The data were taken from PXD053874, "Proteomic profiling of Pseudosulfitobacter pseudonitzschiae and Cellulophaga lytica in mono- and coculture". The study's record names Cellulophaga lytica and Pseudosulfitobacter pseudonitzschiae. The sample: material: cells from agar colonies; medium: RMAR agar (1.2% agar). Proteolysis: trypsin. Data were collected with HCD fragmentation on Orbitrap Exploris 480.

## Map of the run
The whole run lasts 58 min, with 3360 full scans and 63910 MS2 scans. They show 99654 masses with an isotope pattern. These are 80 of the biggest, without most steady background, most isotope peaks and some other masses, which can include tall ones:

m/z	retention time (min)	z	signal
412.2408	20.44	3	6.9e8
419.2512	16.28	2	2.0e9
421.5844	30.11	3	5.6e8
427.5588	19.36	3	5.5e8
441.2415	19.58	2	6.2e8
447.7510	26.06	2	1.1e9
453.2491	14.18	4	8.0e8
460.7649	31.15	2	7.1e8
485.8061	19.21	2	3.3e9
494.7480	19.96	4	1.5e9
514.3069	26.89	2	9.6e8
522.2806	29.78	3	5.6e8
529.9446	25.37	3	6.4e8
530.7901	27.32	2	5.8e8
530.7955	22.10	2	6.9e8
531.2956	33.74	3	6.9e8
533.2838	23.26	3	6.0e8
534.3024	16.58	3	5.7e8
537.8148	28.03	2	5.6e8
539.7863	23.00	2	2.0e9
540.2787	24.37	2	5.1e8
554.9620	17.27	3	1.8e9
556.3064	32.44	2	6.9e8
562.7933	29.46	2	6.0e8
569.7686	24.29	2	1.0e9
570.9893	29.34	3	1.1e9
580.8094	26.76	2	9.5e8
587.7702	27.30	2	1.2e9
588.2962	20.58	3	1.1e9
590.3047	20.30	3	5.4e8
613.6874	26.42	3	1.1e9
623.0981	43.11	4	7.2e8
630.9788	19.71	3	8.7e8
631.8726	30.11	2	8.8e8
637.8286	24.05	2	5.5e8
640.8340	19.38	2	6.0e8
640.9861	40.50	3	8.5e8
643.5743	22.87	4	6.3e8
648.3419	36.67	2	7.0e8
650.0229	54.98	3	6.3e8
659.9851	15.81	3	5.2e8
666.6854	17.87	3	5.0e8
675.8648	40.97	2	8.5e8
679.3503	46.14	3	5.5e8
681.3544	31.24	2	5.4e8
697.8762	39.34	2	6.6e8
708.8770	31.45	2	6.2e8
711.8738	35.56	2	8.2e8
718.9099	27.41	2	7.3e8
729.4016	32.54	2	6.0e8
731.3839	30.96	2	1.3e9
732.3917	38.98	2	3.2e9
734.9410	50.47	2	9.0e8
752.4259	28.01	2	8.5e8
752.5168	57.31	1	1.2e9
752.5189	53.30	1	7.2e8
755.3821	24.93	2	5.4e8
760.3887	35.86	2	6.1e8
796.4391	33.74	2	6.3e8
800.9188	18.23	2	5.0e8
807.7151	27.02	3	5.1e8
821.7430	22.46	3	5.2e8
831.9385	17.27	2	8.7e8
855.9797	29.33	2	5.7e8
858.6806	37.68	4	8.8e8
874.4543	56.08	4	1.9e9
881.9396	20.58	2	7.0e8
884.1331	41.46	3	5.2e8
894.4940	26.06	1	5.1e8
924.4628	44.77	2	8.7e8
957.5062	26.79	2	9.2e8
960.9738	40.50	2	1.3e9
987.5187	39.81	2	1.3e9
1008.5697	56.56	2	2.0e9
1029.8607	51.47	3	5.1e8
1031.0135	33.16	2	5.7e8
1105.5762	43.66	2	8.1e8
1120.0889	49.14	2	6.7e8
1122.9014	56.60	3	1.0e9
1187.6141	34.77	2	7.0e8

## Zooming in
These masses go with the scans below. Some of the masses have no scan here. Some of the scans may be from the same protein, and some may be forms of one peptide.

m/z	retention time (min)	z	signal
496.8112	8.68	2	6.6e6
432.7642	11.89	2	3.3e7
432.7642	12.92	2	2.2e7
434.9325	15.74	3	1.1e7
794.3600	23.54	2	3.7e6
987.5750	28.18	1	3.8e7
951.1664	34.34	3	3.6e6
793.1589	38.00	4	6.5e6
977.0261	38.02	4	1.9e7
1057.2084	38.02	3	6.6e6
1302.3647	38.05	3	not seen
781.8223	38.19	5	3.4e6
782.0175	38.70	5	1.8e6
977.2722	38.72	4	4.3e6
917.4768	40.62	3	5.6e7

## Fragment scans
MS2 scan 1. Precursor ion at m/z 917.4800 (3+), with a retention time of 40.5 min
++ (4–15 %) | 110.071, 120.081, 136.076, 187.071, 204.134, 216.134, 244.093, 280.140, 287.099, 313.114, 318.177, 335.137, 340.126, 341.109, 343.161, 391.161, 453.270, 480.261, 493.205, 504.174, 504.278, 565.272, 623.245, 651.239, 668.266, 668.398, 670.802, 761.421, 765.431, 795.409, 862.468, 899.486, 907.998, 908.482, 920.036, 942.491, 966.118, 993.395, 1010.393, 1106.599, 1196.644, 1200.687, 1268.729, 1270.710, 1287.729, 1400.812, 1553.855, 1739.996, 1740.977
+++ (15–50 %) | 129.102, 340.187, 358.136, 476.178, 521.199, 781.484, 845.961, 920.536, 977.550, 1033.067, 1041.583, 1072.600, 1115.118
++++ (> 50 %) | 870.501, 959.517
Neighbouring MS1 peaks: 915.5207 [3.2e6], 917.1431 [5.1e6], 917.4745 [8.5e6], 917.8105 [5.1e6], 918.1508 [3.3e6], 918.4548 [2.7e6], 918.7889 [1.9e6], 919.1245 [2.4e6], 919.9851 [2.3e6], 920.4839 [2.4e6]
Peaks accounted for: imm F at 120.081; y1-H2O at 129.102; imm Y at 136.076; b2 at 187.071; y2 at 204.134; int SK at 216.134; b3 at 244.093; int DGN at 287.099; y3 at 318.177; int GNY at 335.137; b4-H2O at 340.126; int PLE at 340.187; b4-NH3 at 341.109; int QDV at 343.161; b4 at 358.136; int FQD at 391.161; int PLEI at 453.270; y10++ at 480.261; a5 at 493.205; b5-NH3 at 504.174; y5 at 504.278; b5 at 521.199; b6-NH3 at 651.239; b6 at 668.266; int PLEISK at 668.398; y8 at 761.421; y15++ at 765.431; y9 at 862.468; y17++ at 870.501; y18++ at 920.036; y18++ isotope at 920.536; y10-NH3 at 942.491; y10 at 959.517; y19++ at 977.550; b9-NH3 at 993.395; y20-NH3++ at 1033.067; y20++ at 1041.583; y11 at 1072.600; y21-NH3++ at 1106.599; y21++ at 1115.118; y22++ at 1196.644; y12 at 1200.687; y13-NH3 at 1270.710; y13 at 1287.729; y14 at 1400.812; y17 at 1739.996
Proposed peptide: ADGNYFQDVPLEISKLPTGSLSVNGK picked at isotope +1
P(correct): 0.99
Could also be: -
Protein: Peptidase M28 (Celly_3141, F0RE03)

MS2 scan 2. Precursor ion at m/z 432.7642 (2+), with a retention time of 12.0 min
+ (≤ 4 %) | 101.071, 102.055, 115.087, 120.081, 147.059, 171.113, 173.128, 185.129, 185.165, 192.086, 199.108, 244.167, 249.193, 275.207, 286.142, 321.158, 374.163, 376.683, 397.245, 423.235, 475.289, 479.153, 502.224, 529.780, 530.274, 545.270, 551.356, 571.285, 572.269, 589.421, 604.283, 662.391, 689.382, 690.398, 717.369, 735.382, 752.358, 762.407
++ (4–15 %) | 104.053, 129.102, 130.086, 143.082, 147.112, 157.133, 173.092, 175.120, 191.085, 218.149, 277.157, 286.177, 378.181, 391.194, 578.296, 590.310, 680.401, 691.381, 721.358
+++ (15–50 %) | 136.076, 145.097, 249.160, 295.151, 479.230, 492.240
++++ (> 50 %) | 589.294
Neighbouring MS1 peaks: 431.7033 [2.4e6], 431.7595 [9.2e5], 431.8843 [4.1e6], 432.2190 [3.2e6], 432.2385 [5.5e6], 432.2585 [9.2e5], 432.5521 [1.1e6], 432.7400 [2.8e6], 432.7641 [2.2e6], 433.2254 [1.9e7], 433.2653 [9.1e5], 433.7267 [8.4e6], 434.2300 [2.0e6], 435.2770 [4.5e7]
Peaks accounted for: imm E at 102.055; y1-H2O at 129.102; y1-NH3 at 130.086; imm Y at 136.076; y1 at 147.112; a2 at 157.133; b2 at 185.129; y2 at 275.207; a3 at 286.177; y6++ at 397.245; y4 at 551.356; y5-H2O at 662.391; y5 at 680.401
Proposed peptide: AIEYIKK
P(correct): 0.80
Could also be: ALEYIKK, probability 0.10
The sequence fits with Ile and with Leu.
Protein: Peptidase M28 (Celly_3141, F0RE03)

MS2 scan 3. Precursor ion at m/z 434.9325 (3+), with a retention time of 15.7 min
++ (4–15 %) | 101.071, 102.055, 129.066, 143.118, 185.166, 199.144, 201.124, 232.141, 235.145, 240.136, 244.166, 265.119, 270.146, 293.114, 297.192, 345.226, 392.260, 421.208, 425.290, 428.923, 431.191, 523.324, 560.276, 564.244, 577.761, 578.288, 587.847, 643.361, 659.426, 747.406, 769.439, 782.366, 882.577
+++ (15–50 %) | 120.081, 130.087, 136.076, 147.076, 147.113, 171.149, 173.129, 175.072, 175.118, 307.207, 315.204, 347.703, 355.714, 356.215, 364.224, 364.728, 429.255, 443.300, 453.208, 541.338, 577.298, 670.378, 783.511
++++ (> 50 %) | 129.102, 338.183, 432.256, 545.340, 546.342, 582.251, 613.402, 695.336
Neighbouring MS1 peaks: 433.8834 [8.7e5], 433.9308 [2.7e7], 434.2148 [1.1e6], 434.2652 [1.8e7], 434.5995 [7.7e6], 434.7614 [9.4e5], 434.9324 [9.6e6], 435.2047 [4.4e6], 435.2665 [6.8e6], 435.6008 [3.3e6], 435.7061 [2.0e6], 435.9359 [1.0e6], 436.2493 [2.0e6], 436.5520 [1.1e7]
Peaks accounted for: imm E at 102.055; y1-H2O at 129.102; y1-NH3 at 130.087; imm Y at 136.076; y1 at 147.113; y2-NH3 at 201.124; b2-H2O at 240.136; y3-H2O at 297.192; y6++ at 307.207; y3 at 315.204; y8++ at 392.260; b3 at 421.208; y4-H2O at 425.290; prec-H2O+++ at 428.923; prec-NH3+++ at 429.255; y4 at 443.300; y10++ at 523.324; b5-NH3 at 560.276; b5 at 577.298; y11++ at 587.847; y6 at 613.402; b7 at 747.406; y8 at 783.511; y9 at 882.577
Proposed peptide: KEYVGLGIKPAK
P(correct): 0.99
Could also be: -
Protein: Peptidase M28 (Celly_3141, F0RE03)
Likely also present: SSLEDYR (2+, m/z 435.20): b2 at 175.072; y1 at 175.118; y2 at 338.183; y3 at 453.208; y4 at 582.251; y5 at 695.336; y6 at 782.366

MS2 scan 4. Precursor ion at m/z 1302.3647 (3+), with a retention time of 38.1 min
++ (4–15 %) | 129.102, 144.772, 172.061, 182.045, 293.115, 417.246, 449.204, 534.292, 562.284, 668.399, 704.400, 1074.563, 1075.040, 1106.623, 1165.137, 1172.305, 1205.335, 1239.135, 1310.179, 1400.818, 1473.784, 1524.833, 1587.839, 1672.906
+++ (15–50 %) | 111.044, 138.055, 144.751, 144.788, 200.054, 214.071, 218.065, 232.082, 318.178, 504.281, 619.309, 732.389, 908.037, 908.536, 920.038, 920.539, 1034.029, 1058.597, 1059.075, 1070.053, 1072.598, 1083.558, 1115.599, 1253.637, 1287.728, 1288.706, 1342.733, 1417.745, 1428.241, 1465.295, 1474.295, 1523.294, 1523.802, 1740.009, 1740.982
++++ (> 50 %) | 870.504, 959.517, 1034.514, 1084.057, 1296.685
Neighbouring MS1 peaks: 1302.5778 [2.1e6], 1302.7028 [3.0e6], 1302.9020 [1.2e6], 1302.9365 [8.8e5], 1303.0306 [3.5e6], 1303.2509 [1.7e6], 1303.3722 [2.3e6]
Peaks accounted for: y1-H2O at 129.102; b2 at 293.115; y3 at 318.178; y4 at 417.246; b4 at 449.204; y5 at 504.281; a5 at 534.292; b5 at 562.284; b6 at 619.309; int PLEISK at 668.399; y7 at 704.400; b7 at 732.389; y17++ at 870.504; y18++ at 920.038; y18++ isotope at 920.539; y10 at 959.517; b19++ at 1034.029; y11 at 1072.598; b20-H2O++ at 1074.563; b20-NH3++ at 1075.040; b20++ at 1083.558; b20++ isotope at 1084.057; y13 at 1287.728; prec-NH3+++ at 1296.685; b13 at 1342.733; y14 at 1400.818; b27-NH3++ at 1465.295; b27++ at 1473.784; b27++ isotope at 1474.295; y29++ at 1523.294; y29++ isotope at 1523.802; y17 at 1740.009
Proposed peptide: EYVGLGIKPAKADGNYFQDVPLEISKLPTGSLSVNGK
P(correct): 0.90
Could also be: -
Protein: Peptidase M28 (Celly_3141, F0RE03)

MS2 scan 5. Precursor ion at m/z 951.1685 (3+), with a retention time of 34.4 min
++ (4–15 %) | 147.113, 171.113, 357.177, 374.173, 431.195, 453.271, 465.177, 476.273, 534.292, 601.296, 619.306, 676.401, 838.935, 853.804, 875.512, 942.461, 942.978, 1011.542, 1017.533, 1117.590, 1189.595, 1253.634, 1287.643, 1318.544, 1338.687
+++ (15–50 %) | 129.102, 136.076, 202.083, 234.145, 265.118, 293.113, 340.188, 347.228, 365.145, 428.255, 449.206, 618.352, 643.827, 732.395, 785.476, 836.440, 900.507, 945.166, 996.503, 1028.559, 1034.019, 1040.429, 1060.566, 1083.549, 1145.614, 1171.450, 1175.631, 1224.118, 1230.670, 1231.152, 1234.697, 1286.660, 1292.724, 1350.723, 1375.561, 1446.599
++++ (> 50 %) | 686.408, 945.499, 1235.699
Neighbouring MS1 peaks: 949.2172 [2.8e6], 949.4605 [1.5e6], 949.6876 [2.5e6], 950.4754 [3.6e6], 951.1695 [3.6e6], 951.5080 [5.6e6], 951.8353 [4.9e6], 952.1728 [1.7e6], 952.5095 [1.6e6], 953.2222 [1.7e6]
Relative to scan 4, the neutral mass is about 1053.59 Da lighter. The peaks in common include that scan's b2, b4, b6, b7, b19++ and b20++. Moved by the same mass, divided by the ion's charge: that scan's y13 to 234.145 (y2 here), y14 to 347.228 (y3 here), y17 to 686.408 (y6 here), y29++ to 996.503 (y18++ here).
Peaks accounted for: y1-H2O at 129.102; imm Y at 136.076; y1 at 147.113; int GL at 171.113; y2 at 234.145; a2 at 265.118; b2 at 293.113; int PLE at 340.188; y3 at 347.228; b3-H2O at 374.173; b4-H2O at 431.195; b4 at 449.206; int PLEI at 453.271; y4 at 476.273; b6-H2O at 601.296; b6 at 619.306; y6 at 686.408; b7 at 732.395; y7 at 785.476; b16++ at 838.935; y24+++ at 853.804; y8 at 900.507; prec-H2O+++ at 945.166; prec-NH3+++ at 945.499; y18++ at 996.503; b10-NH3 at 1011.542; b10 at 1028.559; b19++ at 1034.019; y19++ at 1060.566; b20++ at 1083.549; y21++ at 1145.614; y10 at 1175.631; y23++ at 1230.670; y11 at 1338.687
Proposed peptide: EYVGLGIKPAKADGNYFQDVPLEISK
P(correct): 0.99
Could also be: -
Protein: Peptidase M28 (Celly_3141, F0RE03)

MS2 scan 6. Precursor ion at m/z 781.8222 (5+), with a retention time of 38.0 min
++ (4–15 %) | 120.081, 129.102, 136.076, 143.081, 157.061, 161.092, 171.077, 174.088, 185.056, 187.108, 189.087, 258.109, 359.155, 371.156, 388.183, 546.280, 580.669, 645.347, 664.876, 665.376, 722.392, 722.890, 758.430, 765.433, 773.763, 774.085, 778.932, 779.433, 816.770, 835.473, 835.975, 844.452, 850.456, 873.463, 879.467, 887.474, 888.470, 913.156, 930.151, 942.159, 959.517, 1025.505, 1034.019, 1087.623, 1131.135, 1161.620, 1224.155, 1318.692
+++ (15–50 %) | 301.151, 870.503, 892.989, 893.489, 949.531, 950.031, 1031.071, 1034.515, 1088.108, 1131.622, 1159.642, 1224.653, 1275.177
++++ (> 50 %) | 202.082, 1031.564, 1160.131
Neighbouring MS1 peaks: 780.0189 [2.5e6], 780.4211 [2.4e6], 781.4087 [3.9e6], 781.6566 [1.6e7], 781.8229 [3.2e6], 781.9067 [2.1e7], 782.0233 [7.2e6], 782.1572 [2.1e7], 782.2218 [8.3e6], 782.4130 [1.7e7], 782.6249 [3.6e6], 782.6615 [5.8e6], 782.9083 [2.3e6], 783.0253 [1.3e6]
The same neutral mass as scan 4, at another charge and at about the same time. Recurring here: that scan's b19++, y10 and y17++.
Peaks accounted for: imm F at 120.081; y1-H2O at 129.102; imm Y at 136.076; y2-NH3 at 187.108; y3-NH3 at 301.151; y17+++ at 580.669; y15++ at 765.433; y9-H2O at 844.452; y17++ at 870.503; b24+++ at 873.463; y10 at 959.517; b19-NH3++ at 1025.505; b19++ at 1034.019; b19++ isotope at 1034.515
Proposed peptide: EYVGLGIKPAKADGNYFQDVPLEISKLPTGSLSVNGK
P(correct): 0.60
Could also be: something else, probability 0.40
Protein: Peptidase M28 (Celly_3141, F0RE03), if the peptide is right
Likely also present: SNVSTSTEGSLYIDLIDAKNKELVWQGR (4+, m/z 781.66): b2 at 202.082; b4 at 388.183; y4 at 546.280; y5 at 645.347; y6 at 758.430; y7 at 887.474

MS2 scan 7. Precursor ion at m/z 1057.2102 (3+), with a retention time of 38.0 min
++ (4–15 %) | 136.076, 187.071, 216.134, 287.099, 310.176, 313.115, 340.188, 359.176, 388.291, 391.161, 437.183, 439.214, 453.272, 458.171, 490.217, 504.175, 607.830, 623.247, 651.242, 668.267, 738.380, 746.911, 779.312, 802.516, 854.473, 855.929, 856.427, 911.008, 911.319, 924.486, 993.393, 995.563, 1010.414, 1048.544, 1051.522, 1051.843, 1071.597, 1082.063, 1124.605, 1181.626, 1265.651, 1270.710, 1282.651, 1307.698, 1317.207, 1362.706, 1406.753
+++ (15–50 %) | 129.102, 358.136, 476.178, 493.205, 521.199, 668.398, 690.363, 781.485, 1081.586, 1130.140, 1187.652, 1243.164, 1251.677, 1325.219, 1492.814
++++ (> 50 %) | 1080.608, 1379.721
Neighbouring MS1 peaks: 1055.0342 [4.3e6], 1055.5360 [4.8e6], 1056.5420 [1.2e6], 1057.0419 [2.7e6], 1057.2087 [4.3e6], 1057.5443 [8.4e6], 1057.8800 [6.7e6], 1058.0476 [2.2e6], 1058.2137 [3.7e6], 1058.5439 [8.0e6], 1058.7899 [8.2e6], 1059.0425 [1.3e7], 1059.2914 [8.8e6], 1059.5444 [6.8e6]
Peaks accounted for: y1-H2O at 129.102; imm Y at 136.076; b2 at 187.071; int SK at 216.134; int DGN at 287.099; y2 at 310.176; int PLE at 340.188; b4 at 358.136; int FQD at 391.161; y3 at 439.214; int PLEI at 453.272; a5 at 493.205; b5-NH3 at 504.175; b5 at 521.199; b6-NH3 at 651.242; b6 at 668.267; int PLEISK at 668.398; y13++ at 690.363; y6 at 738.380; y14++ at 746.911; b7-NH3 at 779.312; y16++ at 854.473; y17++ at 911.008; y8 at 924.486; b9-NH3 at 993.393; b9 at 1010.414; prec-NH3+++ at 1051.522; y20-H2O++ at 1071.597; y20++ at 1080.608; y10 at 1124.605; y21++ at 1130.140; y11 at 1181.626; y22++ at 1187.652; y23-NH3++ at 1243.164; y23++ at 1251.677; y12-NH3 at 1265.651; y12 at 1282.651; y24++ at 1325.219; y13-NH3 at 1362.706; y13 at 1379.721; y25++ at 1406.753; y14 at 1492.814
Proposed peptide: ADGNYFQDVPLEISKLPTGSLSVNGKEYK
P(correct): 0.99
Could also be: -
Protein: Peptidase M28 (Celly_3141, F0RE03)

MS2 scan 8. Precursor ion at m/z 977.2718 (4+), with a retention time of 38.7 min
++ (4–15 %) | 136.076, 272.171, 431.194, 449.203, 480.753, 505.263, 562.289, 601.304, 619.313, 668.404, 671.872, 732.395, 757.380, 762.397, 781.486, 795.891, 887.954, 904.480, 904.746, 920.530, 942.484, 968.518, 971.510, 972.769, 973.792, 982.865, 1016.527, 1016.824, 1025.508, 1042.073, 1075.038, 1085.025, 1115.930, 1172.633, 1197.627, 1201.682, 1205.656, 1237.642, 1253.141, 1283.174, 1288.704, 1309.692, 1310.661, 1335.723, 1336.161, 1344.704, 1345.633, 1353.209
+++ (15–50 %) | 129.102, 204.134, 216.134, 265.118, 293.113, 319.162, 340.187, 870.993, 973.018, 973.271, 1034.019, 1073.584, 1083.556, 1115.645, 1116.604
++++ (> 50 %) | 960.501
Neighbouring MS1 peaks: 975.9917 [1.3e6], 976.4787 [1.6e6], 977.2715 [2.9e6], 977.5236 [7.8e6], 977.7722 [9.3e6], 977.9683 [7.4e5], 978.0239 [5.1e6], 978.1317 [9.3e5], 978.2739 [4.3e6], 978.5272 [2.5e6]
Compared with scan 4, the neutral mass is about 0.99 Da heavier. The peaks in common include scan 4's b2, b4, b5, b6, b7, b19++ and b20++. Shifted by that mass: that scan's y3 to 319.162, y5 to 505.263, y10 to 960.501, y11 to 1073.584, y13 to 1288.704.
Peaks accounted for: y1-H2O at 129.102; imm Y at 136.076; y2 at 204.134; int SK at 216.134; a2 at 265.118; b2 at 293.113; y3 at 319.162; int PLE at 340.187; b4-H2O at 431.194; b4 at 449.203; y10++ at 480.753; y5 at 505.263; b5 at 562.289; b6-H2O at 601.304; b6 at 619.313; int PLEISK at 668.404; b13++ at 671.872; b7 at 732.395; y8 at 762.397; y17++ at 870.993; y18++ at 920.530; y10-H2O at 942.484; y10 at 960.501; prec-H2O++++ at 972.769; prec-NH3++++ at 973.018; prec-NH3++++ isotope at 973.271; b27+++ at 982.865; b19-NH3++ at 1025.508; b19++ at 1034.019; y20++ at 1042.073; y11 at 1073.584; b20-NH3++ at 1075.038; b20++ at 1083.556; y12 at 1201.682; b23++ at 1253.141; y13 at 1288.704; b24++ at 1309.692; b25-NH3++ at 1344.704; b25++ at 1353.209
Proposed peptide: EYVGLGIKPAKADGNYFQDVPLEISKLPTGSLSVN[Deamidated]GK
P(correct): 0.98
Could also be: -
Protein: Peptidase M28 (Celly_3141, F0RE03)

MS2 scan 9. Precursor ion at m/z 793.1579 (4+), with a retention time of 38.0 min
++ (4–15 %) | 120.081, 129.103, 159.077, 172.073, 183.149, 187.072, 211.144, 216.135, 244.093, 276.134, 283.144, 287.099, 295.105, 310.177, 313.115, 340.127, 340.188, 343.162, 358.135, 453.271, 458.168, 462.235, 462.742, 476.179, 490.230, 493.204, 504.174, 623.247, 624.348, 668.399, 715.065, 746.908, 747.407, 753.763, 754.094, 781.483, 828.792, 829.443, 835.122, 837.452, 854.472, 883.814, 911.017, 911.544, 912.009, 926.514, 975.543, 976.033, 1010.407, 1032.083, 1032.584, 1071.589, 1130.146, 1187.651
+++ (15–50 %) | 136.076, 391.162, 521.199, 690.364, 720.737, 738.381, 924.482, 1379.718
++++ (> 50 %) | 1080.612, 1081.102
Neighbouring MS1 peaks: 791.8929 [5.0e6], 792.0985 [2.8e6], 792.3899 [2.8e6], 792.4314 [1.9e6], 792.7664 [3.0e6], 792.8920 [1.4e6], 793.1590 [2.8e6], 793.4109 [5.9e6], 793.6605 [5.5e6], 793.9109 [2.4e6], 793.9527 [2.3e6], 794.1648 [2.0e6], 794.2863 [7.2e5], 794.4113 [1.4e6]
Same neutral mass as scan 7, at another charge and at about the same time. The peaks in common include that scan's y13, y13++, y14++, y16++, y17++, y20++, y21++ and y22++.
Peaks accounted for: imm F at 120.081; y1-H2O at 129.103; imm Y at 136.076; a2 at 159.077; int GN at 172.073; int PL-CO at 183.149; b2 at 187.072; int PL at 211.144; int SK at 216.135; b3 at 244.093; int FQ at 276.134; int DGN at 287.099; y2 at 310.177; b4-H2O at 340.127; int PLE at 340.188; int QDV at 343.162; b4 at 358.135; int FQD at 391.162; int PLEI at 453.271; y8++ at 462.742; int FQDV at 490.230; a5 at 493.204; b5-NH3 at 504.174; b5 at 521.199; int PLEISK at 668.399; y13++ at 690.364; y20+++ at 720.737; y6 at 738.381; y14++ at 746.908; y14++ isotope at 747.407; y21+++ at 753.763; y21+++ isotope at 754.094; y7 at 837.452; y16++ at 854.472; y24+++ at 883.814; y17++ at 911.017; y8 at 924.482; y18++ at 975.543; y19++ at 1032.083; y19++ isotope at 1032.584; y20-H2O++ at 1071.589; y20++ at 1080.612; y21++ at 1130.146; y22++ at 1187.651; y13 at 1379.718
Proposed peptide: ADGNYFQDVPLEISKLPTGSLSVNGKEYK
P(correct): 0.99
Could also be: -
Protein: Peptidase M28 (Celly_3141, F0RE03)

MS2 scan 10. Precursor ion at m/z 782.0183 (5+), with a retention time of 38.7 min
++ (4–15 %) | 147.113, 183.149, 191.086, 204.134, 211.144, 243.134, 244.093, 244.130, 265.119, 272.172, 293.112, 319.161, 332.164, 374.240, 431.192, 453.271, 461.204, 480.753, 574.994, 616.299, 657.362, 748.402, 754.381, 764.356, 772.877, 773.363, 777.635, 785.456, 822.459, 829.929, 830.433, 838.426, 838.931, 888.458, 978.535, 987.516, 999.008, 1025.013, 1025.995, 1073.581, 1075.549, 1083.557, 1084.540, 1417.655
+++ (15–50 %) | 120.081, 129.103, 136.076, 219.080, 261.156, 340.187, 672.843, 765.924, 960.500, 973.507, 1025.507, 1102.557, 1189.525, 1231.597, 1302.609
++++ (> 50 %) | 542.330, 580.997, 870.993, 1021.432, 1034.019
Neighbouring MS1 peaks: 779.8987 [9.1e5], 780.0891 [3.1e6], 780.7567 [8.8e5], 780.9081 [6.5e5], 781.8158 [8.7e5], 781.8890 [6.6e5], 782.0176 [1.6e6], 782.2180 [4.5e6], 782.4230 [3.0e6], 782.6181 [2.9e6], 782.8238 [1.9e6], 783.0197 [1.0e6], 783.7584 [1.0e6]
The same neutral mass as scan 8, in a different charge state and at about the same time. Shared peaks include that scan's b19++, b20++, y2, y3, y10, y10++, y11 and y17++.
Peaks accounted for: imm F at 120.081; y1-H2O at 129.103; imm Y at 136.076; y1 at 147.113; int PL-CO at 183.149; y2 at 204.134; int PL at 211.144; int LE at 243.134; int QD at 244.093; y5-H2O++ at 244.130; a2 at 265.119; b2 at 293.112; y3 at 319.161; int PLE at 340.187; b4-H2O at 431.192; int PLEI at 453.271; y10++ at 480.753; y17+++ at 580.997; b15-H2O++ at 748.402; y15++ at 765.924; y16++ at 822.459; b16-H2O++ at 829.929; b16-NH3++ at 830.433; b16++ at 838.931; y17++ at 870.993; y10 at 960.500; b19-H2O++ at 1025.013; b19-NH3++ at 1025.507; b19++ at 1034.019; y11 at 1073.581; b20++ at 1083.557
Proposed peptide: EYVGLGIKPAKADGNYFQDVPLEISKLPTGSLSVN[Deamidated]GK
P(correct): 0.90
Could also be: -
Protein: Peptidase M28 (Celly_3141, F0RE03)

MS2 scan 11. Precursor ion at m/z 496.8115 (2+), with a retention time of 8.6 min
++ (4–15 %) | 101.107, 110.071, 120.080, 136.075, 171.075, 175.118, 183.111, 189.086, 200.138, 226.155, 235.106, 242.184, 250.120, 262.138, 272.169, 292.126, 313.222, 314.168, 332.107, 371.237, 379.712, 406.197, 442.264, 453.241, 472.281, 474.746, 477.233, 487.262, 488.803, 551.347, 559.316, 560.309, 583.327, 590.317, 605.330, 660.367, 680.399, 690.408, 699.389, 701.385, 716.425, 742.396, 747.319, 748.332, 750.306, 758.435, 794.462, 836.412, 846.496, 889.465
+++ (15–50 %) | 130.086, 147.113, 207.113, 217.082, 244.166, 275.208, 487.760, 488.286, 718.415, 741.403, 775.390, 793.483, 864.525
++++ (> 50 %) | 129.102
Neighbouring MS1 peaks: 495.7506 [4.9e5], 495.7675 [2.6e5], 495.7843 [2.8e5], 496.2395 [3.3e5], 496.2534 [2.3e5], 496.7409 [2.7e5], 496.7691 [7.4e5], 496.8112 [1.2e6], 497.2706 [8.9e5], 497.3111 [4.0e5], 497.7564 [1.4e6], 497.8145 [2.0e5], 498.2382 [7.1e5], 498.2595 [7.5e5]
Peaks accounted for: a1 at 101.107; y1-H2O at 129.102; y1-NH3 at 130.086; imm Y at 136.075; y1 at 147.113; b2-NH3 at 183.111; b2 at 200.138; y2 at 275.208; b3 at 313.222; int IEY at 406.197; b4 at 442.264; int AIEY at 477.233; y4 at 551.347; b5 at 605.330; y5 at 680.399; b6-NH3 at 701.385; b6 at 718.415; y6 at 793.483; b7 at 846.496; y7 at 864.525
Proposed peptide: KAIEYIKK
P(correct): 0.85
Could also be: KALEYIKK, probability 0.15
The sequence fits with Ile and with Leu.
Protein: Peptidase M28 (Celly_3141, F0RE03)

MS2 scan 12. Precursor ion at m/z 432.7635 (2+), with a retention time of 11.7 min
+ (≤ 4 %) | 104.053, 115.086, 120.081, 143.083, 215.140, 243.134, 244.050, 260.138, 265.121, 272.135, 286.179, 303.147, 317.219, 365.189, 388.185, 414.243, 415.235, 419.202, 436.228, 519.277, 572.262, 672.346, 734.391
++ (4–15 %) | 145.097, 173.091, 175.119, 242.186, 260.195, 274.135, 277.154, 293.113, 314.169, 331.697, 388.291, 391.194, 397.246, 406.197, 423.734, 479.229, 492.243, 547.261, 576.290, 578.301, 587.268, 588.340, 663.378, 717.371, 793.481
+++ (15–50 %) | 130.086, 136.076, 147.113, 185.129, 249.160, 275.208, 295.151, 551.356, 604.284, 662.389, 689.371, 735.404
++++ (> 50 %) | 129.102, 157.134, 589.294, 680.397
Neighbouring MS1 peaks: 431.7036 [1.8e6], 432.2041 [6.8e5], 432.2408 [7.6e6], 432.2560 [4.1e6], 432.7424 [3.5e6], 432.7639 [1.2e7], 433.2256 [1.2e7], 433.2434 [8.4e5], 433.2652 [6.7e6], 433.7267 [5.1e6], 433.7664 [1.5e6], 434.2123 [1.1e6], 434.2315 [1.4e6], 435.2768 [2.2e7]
Relative to scan 11, the neutral mass is about 128.10 Da lighter. Recurring here: scan 11's y1, y2, y4, y5 and y6. Shifted by that mass: scan 11's b3 to 185.129 (b2 here), b4 to 314.169 (b3 here).
Peaks accounted for: y1-H2O at 129.102; y1-NH3 at 130.086; imm Y at 136.076; y1 at 147.113; a2 at 157.134; b2 at 185.129; int IE-CO at 215.140; int IK at 242.186; int IE at 243.134; int YI-CO at 249.160; int EY-CO at 265.121; y2 at 275.208; int YI at 277.154; a3 at 286.179; int EY at 293.113; b3 at 314.169; y5-H2O++ at 331.697; int IEY-H2O at 388.185; y3 at 388.291; y6++ at 397.246; int IEY at 406.197; int IEYI at 519.277; y4 at 551.356; y5-H2O at 662.389; y5-NH3 at 663.378; y5 at 680.397; y6 at 793.481
Proposed peptide: AIEYIKK
P(correct): 0.85
Could also be: ALEYIKK, probability 0.15
The sequence fits with Ile and with Leu.
Protein: Peptidase M28 (Celly_3141, F0RE03)

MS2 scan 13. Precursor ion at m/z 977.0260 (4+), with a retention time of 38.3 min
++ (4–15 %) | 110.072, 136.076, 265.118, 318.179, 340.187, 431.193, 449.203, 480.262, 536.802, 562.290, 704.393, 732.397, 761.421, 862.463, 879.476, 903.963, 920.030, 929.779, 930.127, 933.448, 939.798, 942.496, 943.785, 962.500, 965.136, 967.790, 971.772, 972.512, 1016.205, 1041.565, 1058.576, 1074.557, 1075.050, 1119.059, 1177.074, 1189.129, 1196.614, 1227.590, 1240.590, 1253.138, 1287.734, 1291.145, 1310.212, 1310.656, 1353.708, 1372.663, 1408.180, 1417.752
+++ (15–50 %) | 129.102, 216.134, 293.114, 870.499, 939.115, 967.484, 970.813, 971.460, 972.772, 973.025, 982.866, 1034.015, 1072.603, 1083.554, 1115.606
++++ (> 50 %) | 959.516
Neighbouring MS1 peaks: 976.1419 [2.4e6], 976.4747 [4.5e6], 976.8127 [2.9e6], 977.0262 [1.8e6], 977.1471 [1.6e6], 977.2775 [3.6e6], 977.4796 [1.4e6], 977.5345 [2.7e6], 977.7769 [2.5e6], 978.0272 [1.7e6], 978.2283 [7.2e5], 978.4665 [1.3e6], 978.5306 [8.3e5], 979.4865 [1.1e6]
The same neutral mass as scan 4, in a different charge state and at about the same time. The peaks in common include that scan's b20++, y3, y7, y10, y11, y13, y17++ and y18++.
Peaks accounted for: y1-H2O at 129.102; imm Y at 136.076; int SK at 216.134; a2 at 265.118; b2 at 293.114; y3 at 318.179; int PLE at 340.187; b4-H2O at 431.193; b4 at 449.203; y10++ at 480.262; y11++ at 536.802; b5 at 562.290; y7 at 704.393; b7 at 732.397; y8 at 761.421; y9 at 862.463; y17++ at 870.499; b17-NH3++ at 903.963; y18++ at 920.030; y10-NH3 at 942.496; y10 at 959.516; b18-H2O++ at 967.484; prec-H2O++++ at 972.512; prec-NH3++++ at 972.772; prec-NH3++++ isotope at 973.025; b27+++ at 982.866; b19++ at 1034.015; y20++ at 1041.565; y30+++ at 1058.576; y11 at 1072.603; b20-H2O++ at 1074.557; b20-NH3++ at 1075.050; b20++ at 1083.554; b23++ at 1253.138; y13 at 1287.734
Proposed peptide: EYVGLGIKPAKADGNYFQDVPLEISKLPTGSLSVNGK
P(correct): 0.90
Could also be: -
Protein: Peptidase M28 (Celly_3141, F0RE03)

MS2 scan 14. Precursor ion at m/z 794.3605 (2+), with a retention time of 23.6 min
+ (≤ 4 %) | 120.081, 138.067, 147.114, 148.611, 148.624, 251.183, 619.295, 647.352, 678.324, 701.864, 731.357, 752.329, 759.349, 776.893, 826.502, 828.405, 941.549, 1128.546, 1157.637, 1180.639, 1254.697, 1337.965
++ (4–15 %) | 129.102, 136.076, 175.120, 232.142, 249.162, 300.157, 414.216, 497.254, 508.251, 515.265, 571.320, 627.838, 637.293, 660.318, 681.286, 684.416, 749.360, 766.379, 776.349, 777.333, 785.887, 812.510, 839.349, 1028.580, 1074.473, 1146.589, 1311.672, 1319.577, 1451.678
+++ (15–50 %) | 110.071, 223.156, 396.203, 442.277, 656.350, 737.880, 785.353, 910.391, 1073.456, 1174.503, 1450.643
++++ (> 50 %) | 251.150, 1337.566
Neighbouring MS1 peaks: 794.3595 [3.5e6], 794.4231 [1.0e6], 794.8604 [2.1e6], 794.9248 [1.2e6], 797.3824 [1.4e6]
Peaks accounted for: imm H at 110.071; imm F at 120.081; imm Y at 136.076; y1 at 175.120; a2 at 223.156; y2 at 232.142; b2 at 251.150; b3-H2O at 396.203; b3 at 414.216; b4-H2O at 497.254; y4 at 508.251; b4 at 515.265; y5-H2O at 619.295; y5 at 637.293; b5-H2O at 660.318; b5 at 678.324; b6-H2O at 731.357; b6 at 749.360; y6 at 752.329; prec-H2O++ at 785.353; y7 at 839.349; y8 at 910.391; y9 at 1073.456; y10 at 1174.503; y11-H2O at 1319.577; y11 at 1337.566; y12 at 1450.643
Proposed peptide: HLYTYASDEFEGR
P(correct): 0.99
Could also be: -
Protein: Peptidase M28 (Celly_3141, F0RE03)

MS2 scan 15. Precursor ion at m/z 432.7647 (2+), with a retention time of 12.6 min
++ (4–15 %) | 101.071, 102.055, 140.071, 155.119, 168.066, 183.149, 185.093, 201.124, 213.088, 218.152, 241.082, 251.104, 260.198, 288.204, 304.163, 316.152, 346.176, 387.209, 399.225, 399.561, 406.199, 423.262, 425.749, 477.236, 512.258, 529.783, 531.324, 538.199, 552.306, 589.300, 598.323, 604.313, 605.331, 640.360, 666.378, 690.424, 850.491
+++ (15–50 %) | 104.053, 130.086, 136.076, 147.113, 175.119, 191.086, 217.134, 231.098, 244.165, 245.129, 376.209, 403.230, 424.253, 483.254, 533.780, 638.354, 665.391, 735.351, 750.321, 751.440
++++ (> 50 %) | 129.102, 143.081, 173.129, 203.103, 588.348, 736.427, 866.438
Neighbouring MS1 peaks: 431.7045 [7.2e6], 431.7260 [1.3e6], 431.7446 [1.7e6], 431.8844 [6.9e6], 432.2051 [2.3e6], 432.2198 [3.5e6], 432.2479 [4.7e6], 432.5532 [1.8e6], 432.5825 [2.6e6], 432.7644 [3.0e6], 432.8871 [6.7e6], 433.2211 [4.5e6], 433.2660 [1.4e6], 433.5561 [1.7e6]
Against scan 11, this peptide measures about 128.09 Da lighter. Shared peaks include that scan's b5 and y1. Shifted by that mass: scan 11's y4 to 423.262 (y3 here), y5 to 552.306 (y4 here), y6 to 665.391 (y5 here), y7 to 736.427 (y6 here).
Peaks accounted for: imm E at 102.055; y1-H2O at 129.102; y1-NH3 at 130.086; imm Y at 136.076; y1 at 147.113; y2 at 260.198; y3 at 423.262; prec-NH3++ at 424.253; y4 at 552.306; b5 at 605.331; y5 at 665.391; y6 at 736.427
Proposed peptide: KAIEYIK
P(correct): 0.85
Could also be: KALEYIK, probability 0.15
The sequence fits with Ile and with Leu.
Protein: Peptidase M28 (Celly_3141, F0RE03)
Likely also present: TETVDYGKVER (3+, m/z 432.89): y1 at 175.119; b2 at 231.098; y2 at 304.163; y3 at 403.230; y4 at 531.324; y5 at 588.348; y7 at 866.438

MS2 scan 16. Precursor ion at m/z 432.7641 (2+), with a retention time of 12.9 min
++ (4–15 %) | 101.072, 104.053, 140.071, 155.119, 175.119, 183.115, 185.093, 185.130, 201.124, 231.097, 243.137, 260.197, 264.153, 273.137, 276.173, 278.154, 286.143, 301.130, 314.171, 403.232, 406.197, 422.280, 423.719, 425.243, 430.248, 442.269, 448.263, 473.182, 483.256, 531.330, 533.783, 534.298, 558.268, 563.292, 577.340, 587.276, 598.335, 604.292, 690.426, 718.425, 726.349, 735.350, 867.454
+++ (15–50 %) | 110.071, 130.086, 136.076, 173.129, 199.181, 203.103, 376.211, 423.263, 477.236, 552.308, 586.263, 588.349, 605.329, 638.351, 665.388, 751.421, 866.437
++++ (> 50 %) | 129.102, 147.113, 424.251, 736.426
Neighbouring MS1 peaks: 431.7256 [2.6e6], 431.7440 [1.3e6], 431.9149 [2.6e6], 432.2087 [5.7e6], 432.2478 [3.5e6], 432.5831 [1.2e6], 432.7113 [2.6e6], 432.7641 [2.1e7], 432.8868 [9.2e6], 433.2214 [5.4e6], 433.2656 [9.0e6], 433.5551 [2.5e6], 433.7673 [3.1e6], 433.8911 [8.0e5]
Same precursor as scan 15 and at about the same time. Recurring here: scan 15's b5, y1, y2, y3, y4, y5 and y6.
Peaks accounted for: y1-H2O at 129.102; y1-NH3 at 130.086; imm Y at 136.076; y1 at 147.113; b2-NH3 at 183.115; y2 at 260.197; int AIE at 314.171; int IEY at 406.197; y3 at 423.263; prec-NH3++ at 424.251; b4-NH3 at 425.243; b4 at 442.269; int AIEY at 477.236; y4-H2O at 534.298; y4 at 552.308; a5 at 577.340; b5 at 605.329; y5 at 665.388; b6 at 718.425; y6 at 736.426
Proposed peptide: KAIEYIK
P(correct): 0.85
Could also be: KALEYIK, probability 0.15
The sequence fits with Ile and with Leu.
Protein: Peptidase M28 (Celly_3141, F0RE03)
Likely also present: HYDGLMK (2+, m/z 432.21): y2 at 278.154; b2 at 301.130; y4 at 448.263; b4 at 473.182; b5 at 586.263; y6 at 726.349

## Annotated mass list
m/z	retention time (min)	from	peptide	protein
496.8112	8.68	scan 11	KAIEYIKK	Peptidase M28 (F0RE03)
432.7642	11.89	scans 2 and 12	AIEYIKK	Peptidase M28 (F0RE03)
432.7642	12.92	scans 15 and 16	KAIEYIK	Peptidase M28 (F0RE03)
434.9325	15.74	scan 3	KEYVGLGIKPAK	Peptidase M28 (F0RE03)
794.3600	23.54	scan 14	HLYTYASDEFEGR	Peptidase M28 (F0RE03)
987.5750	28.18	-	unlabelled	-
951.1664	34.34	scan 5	EYVGLGIKPAKADGNYFQDVPLEISK	Peptidase M28 (F0RE03)
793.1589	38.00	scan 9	ADGNYFQDVPLEISKLPTGSLSVNGKEYK	Peptidase M28 (F0RE03)
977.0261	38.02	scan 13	EYVGLGIKPAKADGNYFQDVPLEISKLPTGSLSVNGK	Peptidase M28 (F0RE03)
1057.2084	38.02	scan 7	ADGNYFQDVPLEISKLPTGSLSVNGKEYK	Peptidase M28 (F0RE03)
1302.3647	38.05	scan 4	EYVGLGIKPAKADGNYFQDVPLEISKLPTGSLSVNGK	Peptidase M28 (F0RE03)
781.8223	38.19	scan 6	EYVGLGIKPAKADGNYFQDVPLEISKLPTGSLSVNGK (uncertain)	Peptidase M28 (F0RE03), if the peptide is right
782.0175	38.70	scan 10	EYVGLGIKPAKADGNYFQDVPLEISKLPTGSLSVN[Deamidated]GK	Peptidase M28 (F0RE03)
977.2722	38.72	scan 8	EYVGLGIKPAKADGNYFQDVPLEISKLPTGSLSVN[Deamidated]GK	Peptidase M28 (F0RE03)
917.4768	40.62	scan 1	ADGNYFQDVPLEISKLPTGSLSVNGK picked at isotope +1	Peptidase M28 (F0RE03)

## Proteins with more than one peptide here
- Scans 1, 2, 3, 4, 5, 7, 8, 9, 10, 11, 12, 13, 14, 15 and 16: 9 peptides of Peptidase M28 (Celly_3141, F0RE03). These scans cover residues 50-62 and 71-118 of its 520 residues. Scan 6 may belong here too.